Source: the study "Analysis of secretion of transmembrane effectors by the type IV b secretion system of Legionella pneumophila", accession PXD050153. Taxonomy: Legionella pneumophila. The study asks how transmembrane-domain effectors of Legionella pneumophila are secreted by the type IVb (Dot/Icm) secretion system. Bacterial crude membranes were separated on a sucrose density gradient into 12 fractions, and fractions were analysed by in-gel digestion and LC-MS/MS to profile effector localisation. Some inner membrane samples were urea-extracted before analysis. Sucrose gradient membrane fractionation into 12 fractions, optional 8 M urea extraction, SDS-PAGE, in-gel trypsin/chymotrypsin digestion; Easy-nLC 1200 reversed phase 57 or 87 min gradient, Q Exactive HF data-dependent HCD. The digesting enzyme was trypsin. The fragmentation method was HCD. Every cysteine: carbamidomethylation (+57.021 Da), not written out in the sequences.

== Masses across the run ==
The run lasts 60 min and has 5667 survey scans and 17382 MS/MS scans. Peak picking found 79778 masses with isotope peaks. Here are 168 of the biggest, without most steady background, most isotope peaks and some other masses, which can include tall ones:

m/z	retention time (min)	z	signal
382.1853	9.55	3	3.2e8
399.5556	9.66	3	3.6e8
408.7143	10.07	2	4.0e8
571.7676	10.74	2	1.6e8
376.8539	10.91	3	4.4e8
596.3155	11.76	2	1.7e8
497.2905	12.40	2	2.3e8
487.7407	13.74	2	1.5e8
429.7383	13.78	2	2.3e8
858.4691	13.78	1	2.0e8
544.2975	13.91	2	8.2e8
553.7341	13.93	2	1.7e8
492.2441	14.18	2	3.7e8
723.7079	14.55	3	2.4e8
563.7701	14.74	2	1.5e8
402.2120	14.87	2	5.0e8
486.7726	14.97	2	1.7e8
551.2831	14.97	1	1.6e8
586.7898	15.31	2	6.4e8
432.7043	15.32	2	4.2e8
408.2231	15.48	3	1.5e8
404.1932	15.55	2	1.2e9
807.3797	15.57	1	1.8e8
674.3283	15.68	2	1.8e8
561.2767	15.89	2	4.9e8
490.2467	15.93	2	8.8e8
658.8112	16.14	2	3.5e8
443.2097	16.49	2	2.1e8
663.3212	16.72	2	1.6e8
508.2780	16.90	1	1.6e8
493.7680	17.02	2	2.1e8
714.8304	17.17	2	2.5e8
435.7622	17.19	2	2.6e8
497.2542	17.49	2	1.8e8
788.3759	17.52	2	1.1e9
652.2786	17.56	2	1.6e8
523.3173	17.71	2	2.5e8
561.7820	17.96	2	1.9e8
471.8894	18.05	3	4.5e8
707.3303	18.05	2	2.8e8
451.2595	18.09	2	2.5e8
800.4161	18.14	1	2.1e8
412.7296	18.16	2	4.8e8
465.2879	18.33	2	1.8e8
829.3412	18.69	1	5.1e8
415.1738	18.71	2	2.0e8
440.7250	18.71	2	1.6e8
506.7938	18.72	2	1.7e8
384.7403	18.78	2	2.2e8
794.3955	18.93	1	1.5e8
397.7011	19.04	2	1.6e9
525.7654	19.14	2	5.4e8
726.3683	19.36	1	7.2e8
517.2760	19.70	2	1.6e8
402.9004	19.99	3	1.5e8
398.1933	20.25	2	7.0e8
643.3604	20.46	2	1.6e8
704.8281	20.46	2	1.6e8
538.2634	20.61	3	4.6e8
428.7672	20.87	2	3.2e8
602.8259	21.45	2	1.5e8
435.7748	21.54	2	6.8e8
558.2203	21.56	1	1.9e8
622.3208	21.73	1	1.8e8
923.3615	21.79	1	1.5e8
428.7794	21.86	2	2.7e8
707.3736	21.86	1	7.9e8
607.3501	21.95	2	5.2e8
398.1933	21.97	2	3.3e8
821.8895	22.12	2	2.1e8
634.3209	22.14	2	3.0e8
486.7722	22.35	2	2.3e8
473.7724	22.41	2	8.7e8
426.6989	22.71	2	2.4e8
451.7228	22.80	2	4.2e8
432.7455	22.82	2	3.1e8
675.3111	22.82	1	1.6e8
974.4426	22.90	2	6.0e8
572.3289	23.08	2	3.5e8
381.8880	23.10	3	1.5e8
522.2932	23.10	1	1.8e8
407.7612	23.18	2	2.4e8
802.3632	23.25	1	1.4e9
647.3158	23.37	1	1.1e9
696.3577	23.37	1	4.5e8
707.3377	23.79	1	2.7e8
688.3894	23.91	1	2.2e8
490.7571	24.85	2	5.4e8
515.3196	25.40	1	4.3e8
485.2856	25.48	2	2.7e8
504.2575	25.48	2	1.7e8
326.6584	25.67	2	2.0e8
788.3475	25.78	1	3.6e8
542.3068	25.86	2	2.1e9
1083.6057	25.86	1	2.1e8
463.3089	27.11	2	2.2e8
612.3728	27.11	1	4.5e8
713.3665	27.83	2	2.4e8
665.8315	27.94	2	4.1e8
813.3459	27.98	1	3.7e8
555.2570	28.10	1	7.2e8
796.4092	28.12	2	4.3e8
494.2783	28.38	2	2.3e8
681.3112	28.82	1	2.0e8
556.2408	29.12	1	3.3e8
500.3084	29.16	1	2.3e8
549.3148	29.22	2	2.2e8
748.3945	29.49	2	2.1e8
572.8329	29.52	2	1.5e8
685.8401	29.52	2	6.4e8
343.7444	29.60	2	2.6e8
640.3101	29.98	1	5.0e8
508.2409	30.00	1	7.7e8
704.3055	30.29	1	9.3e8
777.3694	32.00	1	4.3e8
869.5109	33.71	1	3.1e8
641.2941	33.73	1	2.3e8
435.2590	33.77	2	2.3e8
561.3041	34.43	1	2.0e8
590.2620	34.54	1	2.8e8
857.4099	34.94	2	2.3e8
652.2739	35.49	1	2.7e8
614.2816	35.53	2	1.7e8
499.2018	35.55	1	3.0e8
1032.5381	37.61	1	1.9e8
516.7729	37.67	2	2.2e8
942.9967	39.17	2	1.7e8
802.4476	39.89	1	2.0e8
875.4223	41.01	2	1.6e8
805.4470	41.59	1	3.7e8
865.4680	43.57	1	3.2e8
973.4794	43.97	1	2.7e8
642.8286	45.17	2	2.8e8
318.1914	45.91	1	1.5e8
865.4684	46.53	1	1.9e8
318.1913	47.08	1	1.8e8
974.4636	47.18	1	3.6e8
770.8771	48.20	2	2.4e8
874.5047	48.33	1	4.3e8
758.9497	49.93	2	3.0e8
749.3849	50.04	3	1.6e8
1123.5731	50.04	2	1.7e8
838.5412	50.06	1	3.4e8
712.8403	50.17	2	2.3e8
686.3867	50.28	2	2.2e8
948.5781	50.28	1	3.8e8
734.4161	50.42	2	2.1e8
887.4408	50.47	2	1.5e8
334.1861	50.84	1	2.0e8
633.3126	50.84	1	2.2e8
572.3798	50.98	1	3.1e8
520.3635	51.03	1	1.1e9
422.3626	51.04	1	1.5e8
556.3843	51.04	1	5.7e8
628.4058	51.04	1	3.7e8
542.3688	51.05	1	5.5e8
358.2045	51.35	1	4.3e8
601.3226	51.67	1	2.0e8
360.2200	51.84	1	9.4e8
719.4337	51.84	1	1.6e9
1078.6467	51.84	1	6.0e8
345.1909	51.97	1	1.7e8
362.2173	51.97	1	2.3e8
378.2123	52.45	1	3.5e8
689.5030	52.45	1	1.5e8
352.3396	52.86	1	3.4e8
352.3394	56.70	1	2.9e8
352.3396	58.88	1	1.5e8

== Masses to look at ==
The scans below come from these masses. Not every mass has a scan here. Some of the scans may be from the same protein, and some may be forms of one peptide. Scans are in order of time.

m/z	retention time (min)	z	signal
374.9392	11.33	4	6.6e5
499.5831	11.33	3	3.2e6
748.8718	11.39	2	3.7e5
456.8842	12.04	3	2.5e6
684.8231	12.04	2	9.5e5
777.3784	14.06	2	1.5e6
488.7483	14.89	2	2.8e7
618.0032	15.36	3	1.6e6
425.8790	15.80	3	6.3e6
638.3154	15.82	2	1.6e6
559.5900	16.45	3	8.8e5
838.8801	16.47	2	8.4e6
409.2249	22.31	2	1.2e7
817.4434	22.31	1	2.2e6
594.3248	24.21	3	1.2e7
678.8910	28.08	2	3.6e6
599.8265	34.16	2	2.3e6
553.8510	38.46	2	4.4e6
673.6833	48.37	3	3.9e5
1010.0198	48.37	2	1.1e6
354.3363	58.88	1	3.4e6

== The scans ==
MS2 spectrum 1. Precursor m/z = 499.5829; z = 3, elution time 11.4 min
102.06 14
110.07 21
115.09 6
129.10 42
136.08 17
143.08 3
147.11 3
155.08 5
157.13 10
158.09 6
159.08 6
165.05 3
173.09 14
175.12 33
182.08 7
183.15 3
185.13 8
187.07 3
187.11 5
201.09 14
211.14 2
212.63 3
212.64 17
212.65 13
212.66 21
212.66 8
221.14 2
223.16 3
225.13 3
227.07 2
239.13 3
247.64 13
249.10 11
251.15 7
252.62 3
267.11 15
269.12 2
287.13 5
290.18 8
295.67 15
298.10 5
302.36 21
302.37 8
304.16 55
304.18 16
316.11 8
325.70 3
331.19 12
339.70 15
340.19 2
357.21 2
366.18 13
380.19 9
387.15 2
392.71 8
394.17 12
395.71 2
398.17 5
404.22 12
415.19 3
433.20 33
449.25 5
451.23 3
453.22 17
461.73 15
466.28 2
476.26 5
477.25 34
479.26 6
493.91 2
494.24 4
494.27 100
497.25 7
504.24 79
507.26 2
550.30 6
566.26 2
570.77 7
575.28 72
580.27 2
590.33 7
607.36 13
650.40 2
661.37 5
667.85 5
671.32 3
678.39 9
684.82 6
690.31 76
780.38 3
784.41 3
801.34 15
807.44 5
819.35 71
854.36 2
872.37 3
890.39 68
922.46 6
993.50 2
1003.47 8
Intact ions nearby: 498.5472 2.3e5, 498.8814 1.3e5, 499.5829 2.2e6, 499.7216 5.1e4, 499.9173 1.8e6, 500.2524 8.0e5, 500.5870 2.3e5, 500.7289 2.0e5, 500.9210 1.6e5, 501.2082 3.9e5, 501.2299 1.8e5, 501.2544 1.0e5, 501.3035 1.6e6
Shortlist: {"KVEHLAEDAAEER": 0.99}
Source protein: ATP-dependent protease ATPase subunit HslU (hslU, Q5ZXU0)
Fragment ions:
ion	m/z
immonium E	102.06
immonium H	110.07
internal AA-CO	115.09
internal AA	143.08
internal LA-CO	157.13
y1-NH3+	158.09
internal DA-CO	159.08
internal AE-CO	173.09
y1+	175.12
internal LA	185.13
internal DA	187.07
internal AE	201.09
b2-NH3+	211.14
internal HL-CO	223.16
b4-NH3++	239.13
b4++	247.64
internal EH-H2O	249.10
internal HL	251.15
y4++	252.62
internal EH	267.11
y2-NH3+	287.13
b5-NH3++	295.67
internal AED-H2O	298.10
y2+	304.16
b5++	304.18
internal AED	316.11
b6-NH3++	331.19
b6++	339.70
b3-NH3+	340.19
b3+	357.21
internal VEH	366.18
internal EHL	380.19
internal AEDA	387.15
b7-NH3++	395.71
b7++	404.22
y3-H2O+	415.19
y3+	433.20
internal EHLA	451.23
b8-NH3++	453.22
b8++	461.73
a4+	466.28
b4-H2O+	476.26
b4-NH3+	477.25
internal VEHL	479.26
prec-NH3+++	493.91
b4+	494.27
b9++	497.25
y4+	504.24
y10++	570.77
y5+	575.28
b5-NH3+	590.33
b5+	607.36
a6+	650.40
b6-NH3+	661.37
b6+	678.39
y12++	684.82
y6+	690.31
y7-H2O+	801.34
b7+	807.44
y7+	819.35
y8-H2O+	872.37
y8+	890.39
b8+	922.46
b9+	993.50
y9+	1003.47

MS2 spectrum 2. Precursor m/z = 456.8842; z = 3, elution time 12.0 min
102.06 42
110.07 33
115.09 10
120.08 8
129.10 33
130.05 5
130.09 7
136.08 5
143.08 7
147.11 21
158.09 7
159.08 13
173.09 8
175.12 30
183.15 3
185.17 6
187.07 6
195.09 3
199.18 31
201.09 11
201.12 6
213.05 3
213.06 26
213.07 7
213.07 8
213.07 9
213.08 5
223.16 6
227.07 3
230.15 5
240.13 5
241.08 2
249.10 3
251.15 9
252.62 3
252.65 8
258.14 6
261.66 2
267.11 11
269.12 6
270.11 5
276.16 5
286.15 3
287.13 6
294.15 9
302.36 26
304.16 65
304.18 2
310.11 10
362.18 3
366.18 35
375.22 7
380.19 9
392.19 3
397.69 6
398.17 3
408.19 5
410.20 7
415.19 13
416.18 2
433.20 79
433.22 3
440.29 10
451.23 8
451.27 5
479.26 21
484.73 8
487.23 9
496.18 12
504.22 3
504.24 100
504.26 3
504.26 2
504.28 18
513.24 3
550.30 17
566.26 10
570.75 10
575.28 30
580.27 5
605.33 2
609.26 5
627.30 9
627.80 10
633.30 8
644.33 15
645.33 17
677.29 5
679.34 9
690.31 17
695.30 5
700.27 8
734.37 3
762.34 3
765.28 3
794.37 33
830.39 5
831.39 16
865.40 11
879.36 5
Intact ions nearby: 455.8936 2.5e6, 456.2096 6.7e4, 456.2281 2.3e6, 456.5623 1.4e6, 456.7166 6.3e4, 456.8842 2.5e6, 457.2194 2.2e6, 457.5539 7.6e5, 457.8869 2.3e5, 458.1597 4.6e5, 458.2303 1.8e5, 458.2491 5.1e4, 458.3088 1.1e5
Against scan 1, this peptide measures about 128.10 Da lighter. The peaks in common include that scan's y1+, y2+, y3+, y4+, y4++, y5+ and y6+. Moved by the same mass, divided by the ion's charge: scan 1's b4+ to 366.18 (b3+ here), b5+ to 479.26 (b4+ here), b5++ to 240.13 (b4++ here), b6+ to 550.30 (b5+ here), b7+ to 679.34 (b6+ here).
Shortlist: {"VEHLAEDAAEER": 0.99}
Source protein: ATP-dependent protease ATPase subunit HslU (hslU, Q5ZXU0)
Fragment ions:
ion	m/z
immonium E	102.06
immonium H	110.07
internal AA-CO	115.09
internal AA	143.08
y1-NH3+	158.09
internal DA-CO	159.08
internal AE-CO	173.09
y1+	175.12
internal DA	187.07
internal AE	201.09
a2+	201.12
internal HL-CO	223.16
b4++	240.13
internal EH-H2O	249.10
internal HL	251.15
y4++	252.62
internal EH	267.11
y2-H2O+	286.15
y2-NH3+	287.13
y2+	304.16
internal EHL-H2O	362.18
b3+	366.18
internal EHL	380.19
b7++	397.69
y3-H2O+	415.19
y3-NH3+	416.18
y3+	433.20
internal EHLA	451.23
a4+	451.27
b4+	479.26
y4+	504.24
b5+	550.30
y5+	575.28
b6+	679.34
y6+	690.31
b7+	794.37
b8+	865.40

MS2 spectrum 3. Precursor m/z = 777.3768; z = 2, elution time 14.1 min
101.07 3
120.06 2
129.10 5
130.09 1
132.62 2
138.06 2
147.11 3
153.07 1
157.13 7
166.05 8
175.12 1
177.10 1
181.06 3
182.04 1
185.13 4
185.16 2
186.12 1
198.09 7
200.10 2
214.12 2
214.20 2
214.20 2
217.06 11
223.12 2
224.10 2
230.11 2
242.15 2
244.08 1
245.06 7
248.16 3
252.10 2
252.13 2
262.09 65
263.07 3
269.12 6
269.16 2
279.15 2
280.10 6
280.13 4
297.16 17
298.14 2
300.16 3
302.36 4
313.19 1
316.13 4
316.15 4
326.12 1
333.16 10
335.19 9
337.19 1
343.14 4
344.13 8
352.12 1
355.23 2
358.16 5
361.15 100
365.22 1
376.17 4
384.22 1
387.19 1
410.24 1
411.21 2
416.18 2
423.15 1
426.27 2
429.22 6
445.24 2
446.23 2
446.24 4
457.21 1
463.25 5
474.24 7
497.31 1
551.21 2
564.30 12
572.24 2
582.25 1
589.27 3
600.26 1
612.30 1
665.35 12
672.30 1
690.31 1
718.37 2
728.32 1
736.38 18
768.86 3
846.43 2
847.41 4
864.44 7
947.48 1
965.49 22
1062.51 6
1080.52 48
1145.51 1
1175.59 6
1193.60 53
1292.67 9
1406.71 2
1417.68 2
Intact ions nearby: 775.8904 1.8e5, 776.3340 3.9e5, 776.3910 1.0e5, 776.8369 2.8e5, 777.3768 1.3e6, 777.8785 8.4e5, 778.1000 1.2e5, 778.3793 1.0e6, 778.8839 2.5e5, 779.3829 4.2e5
Shortlist: {"M(+15.99)NVIDTQATTQSTK": 0.99}
Source protein: Putative Fis-like DNA-binding protein (fis_2, A0A0C9N3R3)
Fragment ions:
ion	m/z
immonium Q	101.07
y1-H2O+	129.10
y1-NH3+	130.09
y1+	147.11
internal NV-CO	186.12
b2-CH4SO+	198.09
internal QA	200.10
internal NV	214.12
internal TQ	230.11
b2-H2O+	244.08
b2-NH3+	245.06
y2+	248.16
b2+	262.09
b3-CH4SO+	297.16
a3+	333.16
y3+	335.19
b3-H2O+	343.14
b3-NH3+	344.13
b3+	361.15
b4-CH4SO+	410.24
internal DTQA	416.18
y4-H2O+	445.24
y4-NH3+	446.23
a4+	446.24
b4-NH3+	457.21
y4+	463.25
b4+	474.24
y5+	564.30
b5-NH3+	572.24
b5+	589.27
y6+	665.35
b6-H2O+	672.30
b6+	690.31
y7-H2O+	718.37
y7+	736.38
prec-NH3++	768.86
y8-H2O+	846.43
y8-NH3+	847.41
y8+	864.44
y9-H2O+	947.48
y9+	965.49
y10-H2O+	1062.51
y10+	1080.52
y11-H2O+	1175.59
y11+	1193.60
y12+	1292.67
y13+	1406.71

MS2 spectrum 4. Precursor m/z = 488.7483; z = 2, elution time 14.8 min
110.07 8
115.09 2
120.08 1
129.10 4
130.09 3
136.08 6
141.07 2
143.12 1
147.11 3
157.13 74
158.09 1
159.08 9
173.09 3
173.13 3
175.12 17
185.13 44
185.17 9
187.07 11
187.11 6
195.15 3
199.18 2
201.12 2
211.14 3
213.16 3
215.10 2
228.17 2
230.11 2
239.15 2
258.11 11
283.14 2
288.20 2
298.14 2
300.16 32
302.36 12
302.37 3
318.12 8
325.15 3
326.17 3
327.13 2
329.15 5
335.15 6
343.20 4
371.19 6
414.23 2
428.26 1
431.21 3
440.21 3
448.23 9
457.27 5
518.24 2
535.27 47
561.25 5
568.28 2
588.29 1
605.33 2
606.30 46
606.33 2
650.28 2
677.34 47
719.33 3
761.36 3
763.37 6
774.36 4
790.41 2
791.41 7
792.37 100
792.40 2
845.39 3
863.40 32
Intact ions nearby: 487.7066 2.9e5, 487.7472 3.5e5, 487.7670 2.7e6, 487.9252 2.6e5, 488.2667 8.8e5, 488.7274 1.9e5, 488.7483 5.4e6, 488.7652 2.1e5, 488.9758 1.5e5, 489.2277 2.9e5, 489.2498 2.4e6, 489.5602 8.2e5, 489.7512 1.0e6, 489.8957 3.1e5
Shortlist: no reliable match

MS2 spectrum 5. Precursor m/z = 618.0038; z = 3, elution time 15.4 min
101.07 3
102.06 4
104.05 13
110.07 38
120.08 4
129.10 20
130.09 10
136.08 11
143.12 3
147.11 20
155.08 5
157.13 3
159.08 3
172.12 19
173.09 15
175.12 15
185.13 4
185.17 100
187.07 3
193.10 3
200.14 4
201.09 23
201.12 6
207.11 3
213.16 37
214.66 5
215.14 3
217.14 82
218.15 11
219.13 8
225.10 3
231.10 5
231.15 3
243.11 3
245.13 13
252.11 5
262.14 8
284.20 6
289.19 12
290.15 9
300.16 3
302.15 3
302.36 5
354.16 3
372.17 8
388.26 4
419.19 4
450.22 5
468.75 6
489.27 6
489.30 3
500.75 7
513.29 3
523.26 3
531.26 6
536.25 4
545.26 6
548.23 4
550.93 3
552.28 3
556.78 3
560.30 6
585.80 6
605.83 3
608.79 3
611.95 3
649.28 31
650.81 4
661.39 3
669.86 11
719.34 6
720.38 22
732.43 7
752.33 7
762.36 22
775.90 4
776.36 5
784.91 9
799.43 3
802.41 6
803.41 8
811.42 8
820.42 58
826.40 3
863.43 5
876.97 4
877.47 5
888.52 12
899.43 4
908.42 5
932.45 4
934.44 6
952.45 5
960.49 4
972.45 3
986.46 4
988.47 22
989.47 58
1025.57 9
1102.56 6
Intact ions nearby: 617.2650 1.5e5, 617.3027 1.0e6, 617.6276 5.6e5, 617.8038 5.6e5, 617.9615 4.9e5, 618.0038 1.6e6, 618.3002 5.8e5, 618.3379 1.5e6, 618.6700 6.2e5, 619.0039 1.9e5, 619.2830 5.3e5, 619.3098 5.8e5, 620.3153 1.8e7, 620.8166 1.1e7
Shortlist: {"VIAETGAGQHGVATATVAAK": 0.99}
Source protein: Tryptophan synthase beta chain (trpB, Q5ZVY4)
Fragment ions:
ion	m/z
immonium Q	101.07
immonium E	102.06
immonium H	110.07
y1-H2O+	129.10
y1-NH3+	130.09
y1+	147.11
a2+	185.17
y2-H2O+	200.14
y2-NH3+	201.12
b2+	213.16
y2+	218.15
b3+	284.20
y3+	289.19
y4+	388.26
y5+	489.30
y11++	513.29
b12-NH3++	552.28
y13++	605.83
y7+	661.39
y15++	669.86
y16++	720.38
y8+	732.43
y17-H2O++	775.90
y17++	784.91
y18-H2O++	811.42
y18++	820.42
y19++	876.97
y19++ 13C	877.47
y10+	888.52
y11+	1025.57
b12-H2O+	1102.56

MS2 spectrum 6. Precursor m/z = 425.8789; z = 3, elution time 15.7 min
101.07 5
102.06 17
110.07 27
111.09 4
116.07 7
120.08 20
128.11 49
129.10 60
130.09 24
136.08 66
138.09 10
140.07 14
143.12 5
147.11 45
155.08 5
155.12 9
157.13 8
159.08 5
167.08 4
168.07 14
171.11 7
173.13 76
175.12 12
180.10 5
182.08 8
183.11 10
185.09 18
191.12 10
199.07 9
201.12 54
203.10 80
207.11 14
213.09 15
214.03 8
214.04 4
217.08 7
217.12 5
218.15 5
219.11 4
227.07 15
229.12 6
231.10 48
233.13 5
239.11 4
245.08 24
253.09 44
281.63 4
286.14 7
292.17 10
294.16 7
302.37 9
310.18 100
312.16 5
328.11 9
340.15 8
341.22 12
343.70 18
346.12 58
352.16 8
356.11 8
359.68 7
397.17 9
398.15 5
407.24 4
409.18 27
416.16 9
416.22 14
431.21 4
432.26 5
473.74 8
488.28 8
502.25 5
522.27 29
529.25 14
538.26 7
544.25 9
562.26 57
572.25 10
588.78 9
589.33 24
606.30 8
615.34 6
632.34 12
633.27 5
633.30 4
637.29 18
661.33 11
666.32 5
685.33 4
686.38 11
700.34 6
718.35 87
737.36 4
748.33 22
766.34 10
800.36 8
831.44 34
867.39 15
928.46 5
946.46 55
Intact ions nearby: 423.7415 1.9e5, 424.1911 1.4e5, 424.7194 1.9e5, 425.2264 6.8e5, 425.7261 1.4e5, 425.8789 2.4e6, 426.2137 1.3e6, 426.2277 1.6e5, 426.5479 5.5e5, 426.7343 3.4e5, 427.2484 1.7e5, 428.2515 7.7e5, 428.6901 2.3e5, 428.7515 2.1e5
Shortlist: {"VTEDLGVHDYK": 0.99}
Source protein: Phosphatidylglycerophosphatase A (pgpA, A0A378K259)
Fragment ions:
ion	m/z
immonium E	102.06
immonium H	110.07
y1-H2O+	129.10
y1-NH3+	130.09
immonium Y	136.08
internal LG-CO	143.12
y1+	147.11
internal LG	171.11
a2+	173.13
b2-H2O+	183.11
b2+	201.12
internal TE-CO	203.10
internal TE-H2O	213.09
internal ED-CO	217.08
internal ED-H2O	227.07
internal DL	229.12
internal TE	231.10
internal ED	245.08
internal HD	253.09
y4++	281.63
internal DLG	286.14
y2-H2O+	292.17
internal GVH	294.16
y2+	310.18
b3-H2O+	312.16
internal TED-H2O	328.11
internal TED	346.12
internal VHD	352.16
y6++	359.68
internal LGVH	407.24
internal GVHD	409.18
internal HDY	416.16
y7++	416.22
y8++	473.74
y9-H2O++	529.25
y9++	538.26
y4-H2O+	544.25
y4+	562.26
y10++	588.78
y5+	661.33
y6-H2O+	700.34
y6+	718.35
y7+	831.44
y8-H2O+	928.46
y8+	946.46

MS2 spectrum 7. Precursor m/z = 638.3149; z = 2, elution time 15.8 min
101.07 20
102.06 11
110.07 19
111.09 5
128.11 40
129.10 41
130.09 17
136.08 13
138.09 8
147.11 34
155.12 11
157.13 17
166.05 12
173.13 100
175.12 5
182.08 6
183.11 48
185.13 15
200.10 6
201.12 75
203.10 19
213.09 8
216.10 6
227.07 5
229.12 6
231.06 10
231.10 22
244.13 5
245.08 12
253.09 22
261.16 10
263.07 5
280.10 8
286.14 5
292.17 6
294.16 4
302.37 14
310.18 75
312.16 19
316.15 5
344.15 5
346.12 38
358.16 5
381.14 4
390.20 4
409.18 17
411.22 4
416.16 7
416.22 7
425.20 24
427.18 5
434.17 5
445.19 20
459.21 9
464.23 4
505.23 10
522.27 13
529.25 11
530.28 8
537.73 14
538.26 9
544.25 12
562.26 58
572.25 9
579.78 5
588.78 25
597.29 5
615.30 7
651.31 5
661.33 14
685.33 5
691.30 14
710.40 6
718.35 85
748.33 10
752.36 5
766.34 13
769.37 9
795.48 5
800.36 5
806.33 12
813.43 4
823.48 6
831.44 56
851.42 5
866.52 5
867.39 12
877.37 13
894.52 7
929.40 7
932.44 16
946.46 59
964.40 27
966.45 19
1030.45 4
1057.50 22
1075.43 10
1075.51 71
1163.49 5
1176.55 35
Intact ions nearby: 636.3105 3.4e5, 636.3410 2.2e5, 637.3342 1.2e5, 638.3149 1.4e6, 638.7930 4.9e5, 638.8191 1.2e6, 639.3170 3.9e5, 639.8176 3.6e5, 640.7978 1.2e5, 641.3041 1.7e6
Same neutral mass as scan 6, at another charge and at about the same time. Shared peaks include that scan's y4+, y5+, y6+, y7+, y7++, y8+, y9++ and y10++.
Shortlist: {"VTEDLGVHDYK": 0.99}
Source protein: Phosphatidylglycerophosphatase A (pgpA, A0A378K259)
Fragment ions:
ion	m/z
immonium E	102.06
immonium H	110.07
y1-H2O+	129.10
y1-NH3+	130.09
immonium Y	136.08
y1+	147.11
a2+	173.13
b2-H2O+	183.11
b2+	201.12
internal TE-CO	203.10
internal TE-H2O	213.09
internal ED-H2O	227.07
internal DL	229.12
internal TE	231.10
internal ED	245.08
internal HD	253.09
internal DLG	286.14
y2-H2O+	292.17
internal GVH	294.16
y2+	310.18
b3-H2O+	312.16
internal TED	346.12
internal EDL	358.16
internal GVHD	409.18
internal HDY	416.16
y7++	416.22
y3+	425.20
b4-H2O+	427.18
b4+	445.19
internal TEDL	459.21
y9-H2O++	529.25
y9++	538.26
y4-H2O+	544.25
y4+	562.26
y10-H2O++	579.78
y10++	588.78
b6-H2O+	597.29
b6+	615.30
y5+	661.33
y6+	718.35
y7-H2O+	813.43
y7+	831.44
b8+	851.42
y8+	946.46
b9+	966.45
y9-H2O+	1057.50
y9+	1075.51
y10+	1176.55

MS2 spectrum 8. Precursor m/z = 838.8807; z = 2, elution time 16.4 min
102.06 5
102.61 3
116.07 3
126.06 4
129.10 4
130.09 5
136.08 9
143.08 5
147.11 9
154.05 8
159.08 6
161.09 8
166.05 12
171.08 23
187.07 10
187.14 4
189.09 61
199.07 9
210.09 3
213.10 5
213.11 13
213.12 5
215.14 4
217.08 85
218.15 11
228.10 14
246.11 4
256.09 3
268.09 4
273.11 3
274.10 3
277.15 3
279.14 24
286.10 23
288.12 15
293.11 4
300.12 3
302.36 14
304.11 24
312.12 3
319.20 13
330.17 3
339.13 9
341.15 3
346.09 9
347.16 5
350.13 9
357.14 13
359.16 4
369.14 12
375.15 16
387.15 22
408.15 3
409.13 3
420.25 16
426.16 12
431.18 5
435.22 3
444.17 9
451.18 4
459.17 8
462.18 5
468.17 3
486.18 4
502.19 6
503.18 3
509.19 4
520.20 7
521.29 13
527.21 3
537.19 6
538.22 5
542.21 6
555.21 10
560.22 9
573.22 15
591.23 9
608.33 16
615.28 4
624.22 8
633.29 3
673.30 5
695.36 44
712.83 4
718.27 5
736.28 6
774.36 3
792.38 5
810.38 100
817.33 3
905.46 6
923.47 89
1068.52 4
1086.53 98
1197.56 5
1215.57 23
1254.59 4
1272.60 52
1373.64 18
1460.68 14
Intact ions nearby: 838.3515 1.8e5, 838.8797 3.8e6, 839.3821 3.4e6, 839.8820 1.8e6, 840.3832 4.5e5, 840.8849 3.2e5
Shortlist: {"SESTGEYLDSSTTTAK": 0.99}
Source protein: BON domain-containing protein (C3928_04345, A0A2S6F1F3)
Fragment ions:
ion	m/z
immonium E	102.06
y1-H2O+	129.10
y1-NH3+	130.09
immonium Y	136.08
y1+	147.11
internal TG	159.08
internal GE	187.07
a2+	189.09
b2-H2O+	199.07
b2+	217.08
y2+	218.15
internal STG-H2O	228.10
internal STG	246.11
internal YL	277.15
b3-H2O+	286.10
internal TGE	288.12
internal EY	293.11
b3+	304.11
y3+	319.20
internal GEY	350.13
internal ESTG	375.15
b4-H2O+	387.15
y4+	420.25
b5-H2O+	444.17
internal TGEY	451.18
b5+	462.18
y5+	521.29
b6-H2O+	573.22
b6+	591.23
y6+	608.33
y7+	695.36
b7-H2O+	736.28
y8-H2O+	792.38
y8+	810.38
y9-H2O+	905.46
y9+	923.47
y10-H2O+	1068.52
y10+	1086.53
y11-H2O+	1197.56
y11+	1215.57
y12-H2O+	1254.59
y12+	1272.60
y13+	1373.64
y14+	1460.68

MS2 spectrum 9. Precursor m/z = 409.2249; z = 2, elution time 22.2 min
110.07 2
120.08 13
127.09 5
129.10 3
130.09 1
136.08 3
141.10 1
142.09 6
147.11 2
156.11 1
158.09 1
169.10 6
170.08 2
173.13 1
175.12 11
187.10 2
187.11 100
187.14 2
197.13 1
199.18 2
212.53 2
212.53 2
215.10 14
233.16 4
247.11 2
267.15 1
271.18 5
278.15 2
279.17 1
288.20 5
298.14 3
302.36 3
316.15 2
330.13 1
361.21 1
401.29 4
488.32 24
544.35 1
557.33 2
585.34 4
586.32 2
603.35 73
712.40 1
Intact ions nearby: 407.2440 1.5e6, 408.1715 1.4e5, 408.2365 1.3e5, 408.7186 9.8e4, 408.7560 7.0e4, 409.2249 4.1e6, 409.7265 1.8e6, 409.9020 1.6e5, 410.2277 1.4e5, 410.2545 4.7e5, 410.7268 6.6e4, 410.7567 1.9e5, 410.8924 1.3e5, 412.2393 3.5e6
Shortlist: {"DVDSIIR": 0.99}
Source protein: ATP-dependent protease ATPase subunit HslU (hslU, Q5ZXU0)
Fragment ions:
ion	m/z
y1-NH3+	158.09
y1+	175.12
a2+	187.11
b2+	215.10
y2-NH3+	271.18
y2+	288.20
internal DSI-H2O	298.14
internal DSI	316.15
b3+	330.13
y3+	401.29
y4+	488.32
y5-H2O+	585.34
y5-NH3+	586.32
y5+	603.35

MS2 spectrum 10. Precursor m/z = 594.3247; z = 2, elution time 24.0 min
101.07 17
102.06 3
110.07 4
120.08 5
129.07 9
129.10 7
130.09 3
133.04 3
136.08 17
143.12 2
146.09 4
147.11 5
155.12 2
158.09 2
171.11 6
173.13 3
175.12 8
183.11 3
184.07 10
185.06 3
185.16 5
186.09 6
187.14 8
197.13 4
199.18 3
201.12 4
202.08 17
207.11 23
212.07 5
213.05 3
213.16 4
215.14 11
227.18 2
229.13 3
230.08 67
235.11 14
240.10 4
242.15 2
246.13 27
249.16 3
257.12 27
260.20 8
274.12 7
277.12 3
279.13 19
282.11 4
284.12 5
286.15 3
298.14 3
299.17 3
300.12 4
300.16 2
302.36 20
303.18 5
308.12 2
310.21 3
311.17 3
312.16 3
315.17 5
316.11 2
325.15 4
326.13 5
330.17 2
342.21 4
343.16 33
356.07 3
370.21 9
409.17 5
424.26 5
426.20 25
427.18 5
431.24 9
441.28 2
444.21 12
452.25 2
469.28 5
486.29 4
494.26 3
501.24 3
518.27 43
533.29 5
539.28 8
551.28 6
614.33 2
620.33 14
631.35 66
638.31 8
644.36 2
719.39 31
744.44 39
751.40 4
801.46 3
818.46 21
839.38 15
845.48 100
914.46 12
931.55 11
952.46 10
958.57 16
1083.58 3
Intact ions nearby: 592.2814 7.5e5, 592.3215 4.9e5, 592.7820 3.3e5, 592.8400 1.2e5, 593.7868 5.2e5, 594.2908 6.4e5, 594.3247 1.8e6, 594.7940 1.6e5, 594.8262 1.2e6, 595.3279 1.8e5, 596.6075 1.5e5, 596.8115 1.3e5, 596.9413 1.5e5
Shortlist: {"NDITILSQQR": 0.99}
Source protein: Bax inhibitor-1/YccA family protein (yccA, A0A131MJF5)
Fragment ions:
ion	m/z
immonium Q	101.07
y1-NH3+	158.09
internal LS-CO	173.13
y1+	175.12
internal LS-H2O	183.11
internal IT-CO	187.14
internal IT-H2O	197.13
internal IL-CO	199.18
internal LS	201.12
a2+	202.08
b2-H2O+	212.07
b2-NH3+	213.05
internal IT	215.14
internal IL	227.18
b2+	230.08
y2-NH3+	286.15
y2+	303.18
internal DIT-H2O	312.16
a3+	315.17
b3-H2O+	325.15
b3-NH3+	326.13
internal DIT	330.17
b3+	343.16
b4-H2O+	426.20
b4-NH3+	427.18
y3+	431.24
b4+	444.21
y4-NH3+	501.24
y4+	518.27
b5-H2O+	539.28
y5-NH3+	614.33
y5+	631.35
y6+	744.44
y7+	845.48
y8+	958.57
Probable second peptide in the scan: AGQLVVSTGDLK [z=2] - b2+ 129.07, y1+ 147.11, b3+ 257.12, y2+ 260.20, b4+ 370.21, b5+ 469.28, y5+ 533.29, y6+ 620.33, y7+ 719.39, y8+ 818.46, y9+ 931.55

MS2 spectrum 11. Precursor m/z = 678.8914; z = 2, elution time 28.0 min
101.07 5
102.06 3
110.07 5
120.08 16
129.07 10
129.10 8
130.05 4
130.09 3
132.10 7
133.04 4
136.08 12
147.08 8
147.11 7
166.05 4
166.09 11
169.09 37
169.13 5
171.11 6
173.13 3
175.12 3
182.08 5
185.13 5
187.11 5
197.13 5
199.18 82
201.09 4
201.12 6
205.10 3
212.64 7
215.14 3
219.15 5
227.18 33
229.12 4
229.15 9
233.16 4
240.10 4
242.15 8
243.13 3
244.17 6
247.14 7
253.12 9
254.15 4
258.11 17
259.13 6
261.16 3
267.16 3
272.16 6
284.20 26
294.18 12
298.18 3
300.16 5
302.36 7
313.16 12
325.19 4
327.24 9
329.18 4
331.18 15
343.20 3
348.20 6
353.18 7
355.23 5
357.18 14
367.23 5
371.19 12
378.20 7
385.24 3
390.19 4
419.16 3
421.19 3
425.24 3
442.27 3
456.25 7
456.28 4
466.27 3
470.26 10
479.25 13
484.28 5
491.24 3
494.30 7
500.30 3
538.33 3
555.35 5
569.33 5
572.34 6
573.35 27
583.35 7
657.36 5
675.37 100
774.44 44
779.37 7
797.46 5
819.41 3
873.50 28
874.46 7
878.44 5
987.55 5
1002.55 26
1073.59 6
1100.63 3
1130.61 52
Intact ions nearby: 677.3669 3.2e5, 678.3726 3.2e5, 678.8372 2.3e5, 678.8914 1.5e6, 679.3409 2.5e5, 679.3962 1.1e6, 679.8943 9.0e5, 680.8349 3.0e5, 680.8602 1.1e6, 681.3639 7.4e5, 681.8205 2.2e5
Shortlist: {"LLGAEVVPVTSGSK": 0.99}
Source protein: Tryptophan synthase beta chain (trpB, Q5ZVY4)
Fragment ions:
ion	m/z
internal GA-CO	101.07
immonium E	102.06
internal GA	129.07
y1-H2O+	129.10
y1-NH3+	130.09
y1+	147.11
internal VP-CO	169.13
internal LG	171.11
internal VT-CO	173.13
internal VP	197.13
a2+	199.18
internal AE	201.09
internal VT	201.12
b2+	227.18
internal EV	229.12
internal GAE-H2O	240.10
internal LGA	242.15
internal GAE	258.11
b3+	284.20
internal PVT	298.18
internal AEV	300.16
a4+	327.24
y7-H2O++	329.18
b4+	355.23
internal GAEV	357.18
internal LGAE	371.19
y4+	378.20
internal EVVP	425.24
a5+	456.28
b5-H2O+	466.27
y5+	479.25
b5+	484.28
a6+	555.35
b6+	583.35
y7-H2O+	657.36
y7+	675.37
y8+	774.44
y9+	873.50
y10+	1002.55
y11+	1073.59
y12+	1130.61

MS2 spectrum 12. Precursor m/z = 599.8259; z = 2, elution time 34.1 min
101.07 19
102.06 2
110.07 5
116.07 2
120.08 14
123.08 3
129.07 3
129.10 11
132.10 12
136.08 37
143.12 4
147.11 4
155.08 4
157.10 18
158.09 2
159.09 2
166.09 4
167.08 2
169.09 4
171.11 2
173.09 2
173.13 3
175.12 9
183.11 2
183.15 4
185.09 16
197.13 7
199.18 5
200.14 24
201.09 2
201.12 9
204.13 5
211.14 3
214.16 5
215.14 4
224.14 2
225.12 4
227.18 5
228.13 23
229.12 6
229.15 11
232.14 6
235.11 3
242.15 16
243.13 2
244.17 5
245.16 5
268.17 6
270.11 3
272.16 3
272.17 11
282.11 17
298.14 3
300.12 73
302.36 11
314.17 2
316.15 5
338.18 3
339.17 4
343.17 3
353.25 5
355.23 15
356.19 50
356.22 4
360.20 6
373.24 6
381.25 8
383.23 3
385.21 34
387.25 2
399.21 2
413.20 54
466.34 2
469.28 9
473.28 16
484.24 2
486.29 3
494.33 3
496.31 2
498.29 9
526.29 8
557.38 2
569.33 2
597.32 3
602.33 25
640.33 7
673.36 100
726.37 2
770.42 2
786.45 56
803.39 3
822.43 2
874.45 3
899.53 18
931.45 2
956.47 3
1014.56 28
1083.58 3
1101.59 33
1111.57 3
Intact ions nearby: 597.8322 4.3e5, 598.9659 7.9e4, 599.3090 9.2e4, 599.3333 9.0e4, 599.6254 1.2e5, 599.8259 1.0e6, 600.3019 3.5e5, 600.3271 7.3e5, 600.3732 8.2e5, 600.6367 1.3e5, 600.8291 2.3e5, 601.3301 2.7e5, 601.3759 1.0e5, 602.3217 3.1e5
Shortlist: {"PSDLIAELQGR": 0.99}
Source protein: ATP-dependent protease ATPase subunit HslU (hslU, Q5ZXU0)
Fragment ions:
ion	m/z
immonium Q	101.07
immonium E	102.06
a2+	157.10
y1-NH3+	158.09
b2-H2O+	167.08
internal AE-CO	173.09
y1+	175.12
b2+	185.09
internal LI-CO	199.18
internal AE	201.09
internal DL-CO	201.12
internal LQ-CO	214.16
internal EL-CO	215.14
internal EL-H2O	225.12
internal LI	227.18
internal DL	229.12
y2+	232.14
internal LQ	242.15
internal EL	243.13
b3-H2O+	282.11
internal SDL-H2O	298.14
b3+	300.12
internal IAE	314.17
internal SDL	316.15
y3-NH3+	343.17
y3+	360.20
a4+	385.21
b4+	413.20
y4+	473.28
a5+	498.29
b5+	526.29
a6+	569.33
b6+	597.32
y5+	602.33
y6+	673.36
b7+	726.37
y7+	786.45
y8+	899.53
y9+	1014.56
y10-H2O+	1083.58
y10+	1101.59

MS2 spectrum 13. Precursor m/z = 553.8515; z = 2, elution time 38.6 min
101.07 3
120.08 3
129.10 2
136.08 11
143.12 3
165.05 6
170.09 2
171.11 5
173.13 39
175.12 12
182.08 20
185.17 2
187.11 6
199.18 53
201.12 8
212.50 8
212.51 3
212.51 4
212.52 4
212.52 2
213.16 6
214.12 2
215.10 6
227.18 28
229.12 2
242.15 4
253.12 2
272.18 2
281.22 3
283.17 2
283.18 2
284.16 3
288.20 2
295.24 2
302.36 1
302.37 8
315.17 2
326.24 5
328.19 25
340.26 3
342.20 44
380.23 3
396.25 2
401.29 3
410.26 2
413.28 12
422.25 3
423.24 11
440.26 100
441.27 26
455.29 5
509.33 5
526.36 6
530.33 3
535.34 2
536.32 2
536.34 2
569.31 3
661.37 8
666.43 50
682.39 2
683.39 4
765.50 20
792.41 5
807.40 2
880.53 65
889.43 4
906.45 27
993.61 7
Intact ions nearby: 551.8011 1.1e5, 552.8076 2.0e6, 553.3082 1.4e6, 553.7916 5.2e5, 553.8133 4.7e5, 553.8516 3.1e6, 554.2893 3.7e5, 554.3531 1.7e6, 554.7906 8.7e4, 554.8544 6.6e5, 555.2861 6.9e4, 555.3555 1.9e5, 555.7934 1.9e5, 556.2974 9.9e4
Shortlist: {"ILDVLLPPAR": 0.99}
Source protein: ATP-dependent protease ATPase subunit HslU (hslU, Q5ZXU0)
Fragment ions:
ion	m/z
y1+	175.12
internal VL-CO	185.17
internal DV-CO	187.11
a2+	199.18
internal LD-CO	201.12
internal VL	213.16
internal DV	215.10
b2+	227.18
internal LD	229.12
internal VLL	326.24
internal LDV	328.19
b3+	342.20
a4+	413.28
y4-H2O+	422.25
y4-NH3+	423.24
y4+	440.26
b4+	441.27
y5-NH3+	536.32
b5-H2O+	536.34
y6+	666.43
y7+	765.50
y8+	880.53
y9+	993.61

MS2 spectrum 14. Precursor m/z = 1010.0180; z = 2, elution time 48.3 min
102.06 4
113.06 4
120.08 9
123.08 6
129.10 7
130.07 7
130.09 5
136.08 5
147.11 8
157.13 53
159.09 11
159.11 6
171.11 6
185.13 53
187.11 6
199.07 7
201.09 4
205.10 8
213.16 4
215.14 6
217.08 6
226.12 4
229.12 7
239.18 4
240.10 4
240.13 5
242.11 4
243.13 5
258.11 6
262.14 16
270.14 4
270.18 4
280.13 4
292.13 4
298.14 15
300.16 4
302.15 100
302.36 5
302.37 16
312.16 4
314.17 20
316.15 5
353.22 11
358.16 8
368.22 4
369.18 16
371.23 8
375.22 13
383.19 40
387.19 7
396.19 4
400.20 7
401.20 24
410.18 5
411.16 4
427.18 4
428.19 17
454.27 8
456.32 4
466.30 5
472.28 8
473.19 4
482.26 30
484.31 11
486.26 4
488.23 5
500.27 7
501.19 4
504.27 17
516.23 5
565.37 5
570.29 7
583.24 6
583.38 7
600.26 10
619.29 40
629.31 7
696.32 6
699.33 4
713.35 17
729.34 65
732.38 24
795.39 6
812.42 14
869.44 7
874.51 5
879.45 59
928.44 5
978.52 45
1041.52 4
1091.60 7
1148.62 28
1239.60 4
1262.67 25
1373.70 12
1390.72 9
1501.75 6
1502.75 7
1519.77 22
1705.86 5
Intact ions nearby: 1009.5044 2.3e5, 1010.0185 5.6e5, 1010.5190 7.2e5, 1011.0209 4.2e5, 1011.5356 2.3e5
Shortlist: {"AIESVEQNGIVFIDELDK": 0.99}
Source protein: ATP-dependent protease ATPase subunit HslU (hslU, Q5ZXU0)
Fragment ions:
ion	m/z
immonium E	102.06
immonium F	120.08
y1-H2O+	129.10
y1-NH3+	130.09
y1+	147.11
a2+	157.13
internal SV-CO	159.11
internal GI	171.11
b2+	185.13
internal SV	187.11
internal ES-H2O	199.07
internal IV	213.16
internal IE-CO	215.14
internal ES	217.08
internal VE	229.12
internal EQ-H2O	240.10
internal IE	243.13
internal EQ	258.11
y2+	262.14
internal GIV	270.18
internal ESV-H2O	298.14
b3+	314.17
internal ESV	316.15
internal IDE	358.16
y3+	375.22
b4-H2O+	383.19
b4+	401.20
a5+	472.28
internal DELD	473.19
b5-H2O+	482.26
y4-H2O+	486.26
b5+	500.27
y4+	504.27
y5+	619.29
b6+	629.31
y6+	732.38
y7+	879.45
b9+	928.44
y8+	978.52
b10+	1041.52
y9+	1091.60
y10+	1148.62
y11+	1262.67
y12-NH3+	1373.70
y12+	1390.72
y13-H2O+	1501.75
y13-H2O+ 13C	1502.75
y13+	1519.77
y15+	1705.86

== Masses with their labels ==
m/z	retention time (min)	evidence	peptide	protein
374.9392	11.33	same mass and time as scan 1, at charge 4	KVEHLAEDAAEER	hslU
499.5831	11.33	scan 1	KVEHLAEDAAEER	hslU
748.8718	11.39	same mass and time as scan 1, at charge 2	KVEHLAEDAAEER	hslU
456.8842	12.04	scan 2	VEHLAEDAAEER	hslU
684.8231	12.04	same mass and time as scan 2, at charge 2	VEHLAEDAAEER	hslU
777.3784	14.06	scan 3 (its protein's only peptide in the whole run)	M(+15.99)NVIDTQATTQSTK	Putative Fis-like DNA-binding protein (A0A0C9N3R3) (rests on one peptide)
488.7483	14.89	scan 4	unlabelled	-
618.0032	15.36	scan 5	VIAETGAGQHGVATATVAAK	trpB
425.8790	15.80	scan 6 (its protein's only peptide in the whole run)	VTEDLGVHDYK	pgpA (rests on one peptide)
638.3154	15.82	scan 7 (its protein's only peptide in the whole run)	VTEDLGVHDYK	pgpA (rests on one peptide)
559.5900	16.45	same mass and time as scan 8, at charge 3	SESTGEYLDSSTTTAK	BON domain-containing protein (A0A2S6F1F3)
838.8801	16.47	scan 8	SESTGEYLDSSTTTAK	BON domain-containing protein (A0A2S6F1F3)
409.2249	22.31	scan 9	DVDSIIR	hslU
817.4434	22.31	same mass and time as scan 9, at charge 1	DVDSIIR	hslU
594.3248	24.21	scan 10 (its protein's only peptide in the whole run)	NDITILSQQR	yccA (rests on one peptide)
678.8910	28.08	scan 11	LLGAEVVPVTSGSK	trpB
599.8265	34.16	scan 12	PSDLIAELQGR	hslU
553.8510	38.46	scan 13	ILDVLLPPAR	hslU
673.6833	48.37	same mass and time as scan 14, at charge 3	AIESVEQNGIVFIDELDK	hslU
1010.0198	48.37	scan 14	AIESVEQNGIVFIDELDK	hslU
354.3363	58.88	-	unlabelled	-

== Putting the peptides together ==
- Scans 1, 2, 9, 12, 13 and 14: 6 peptides of ATP-dependent protease ATPase subunit HslU (hslU, Q5ZXU0). These scans cover residues 95-101, 118-140, 240-257 and 313-323 of its 441 residues.
- Scans 5 and 11: 2 peptides of Tryptophan synthase beta chain (trpB, Q5ZVY4). These scans cover residues 111-130 and 156-169 of its 399 residues.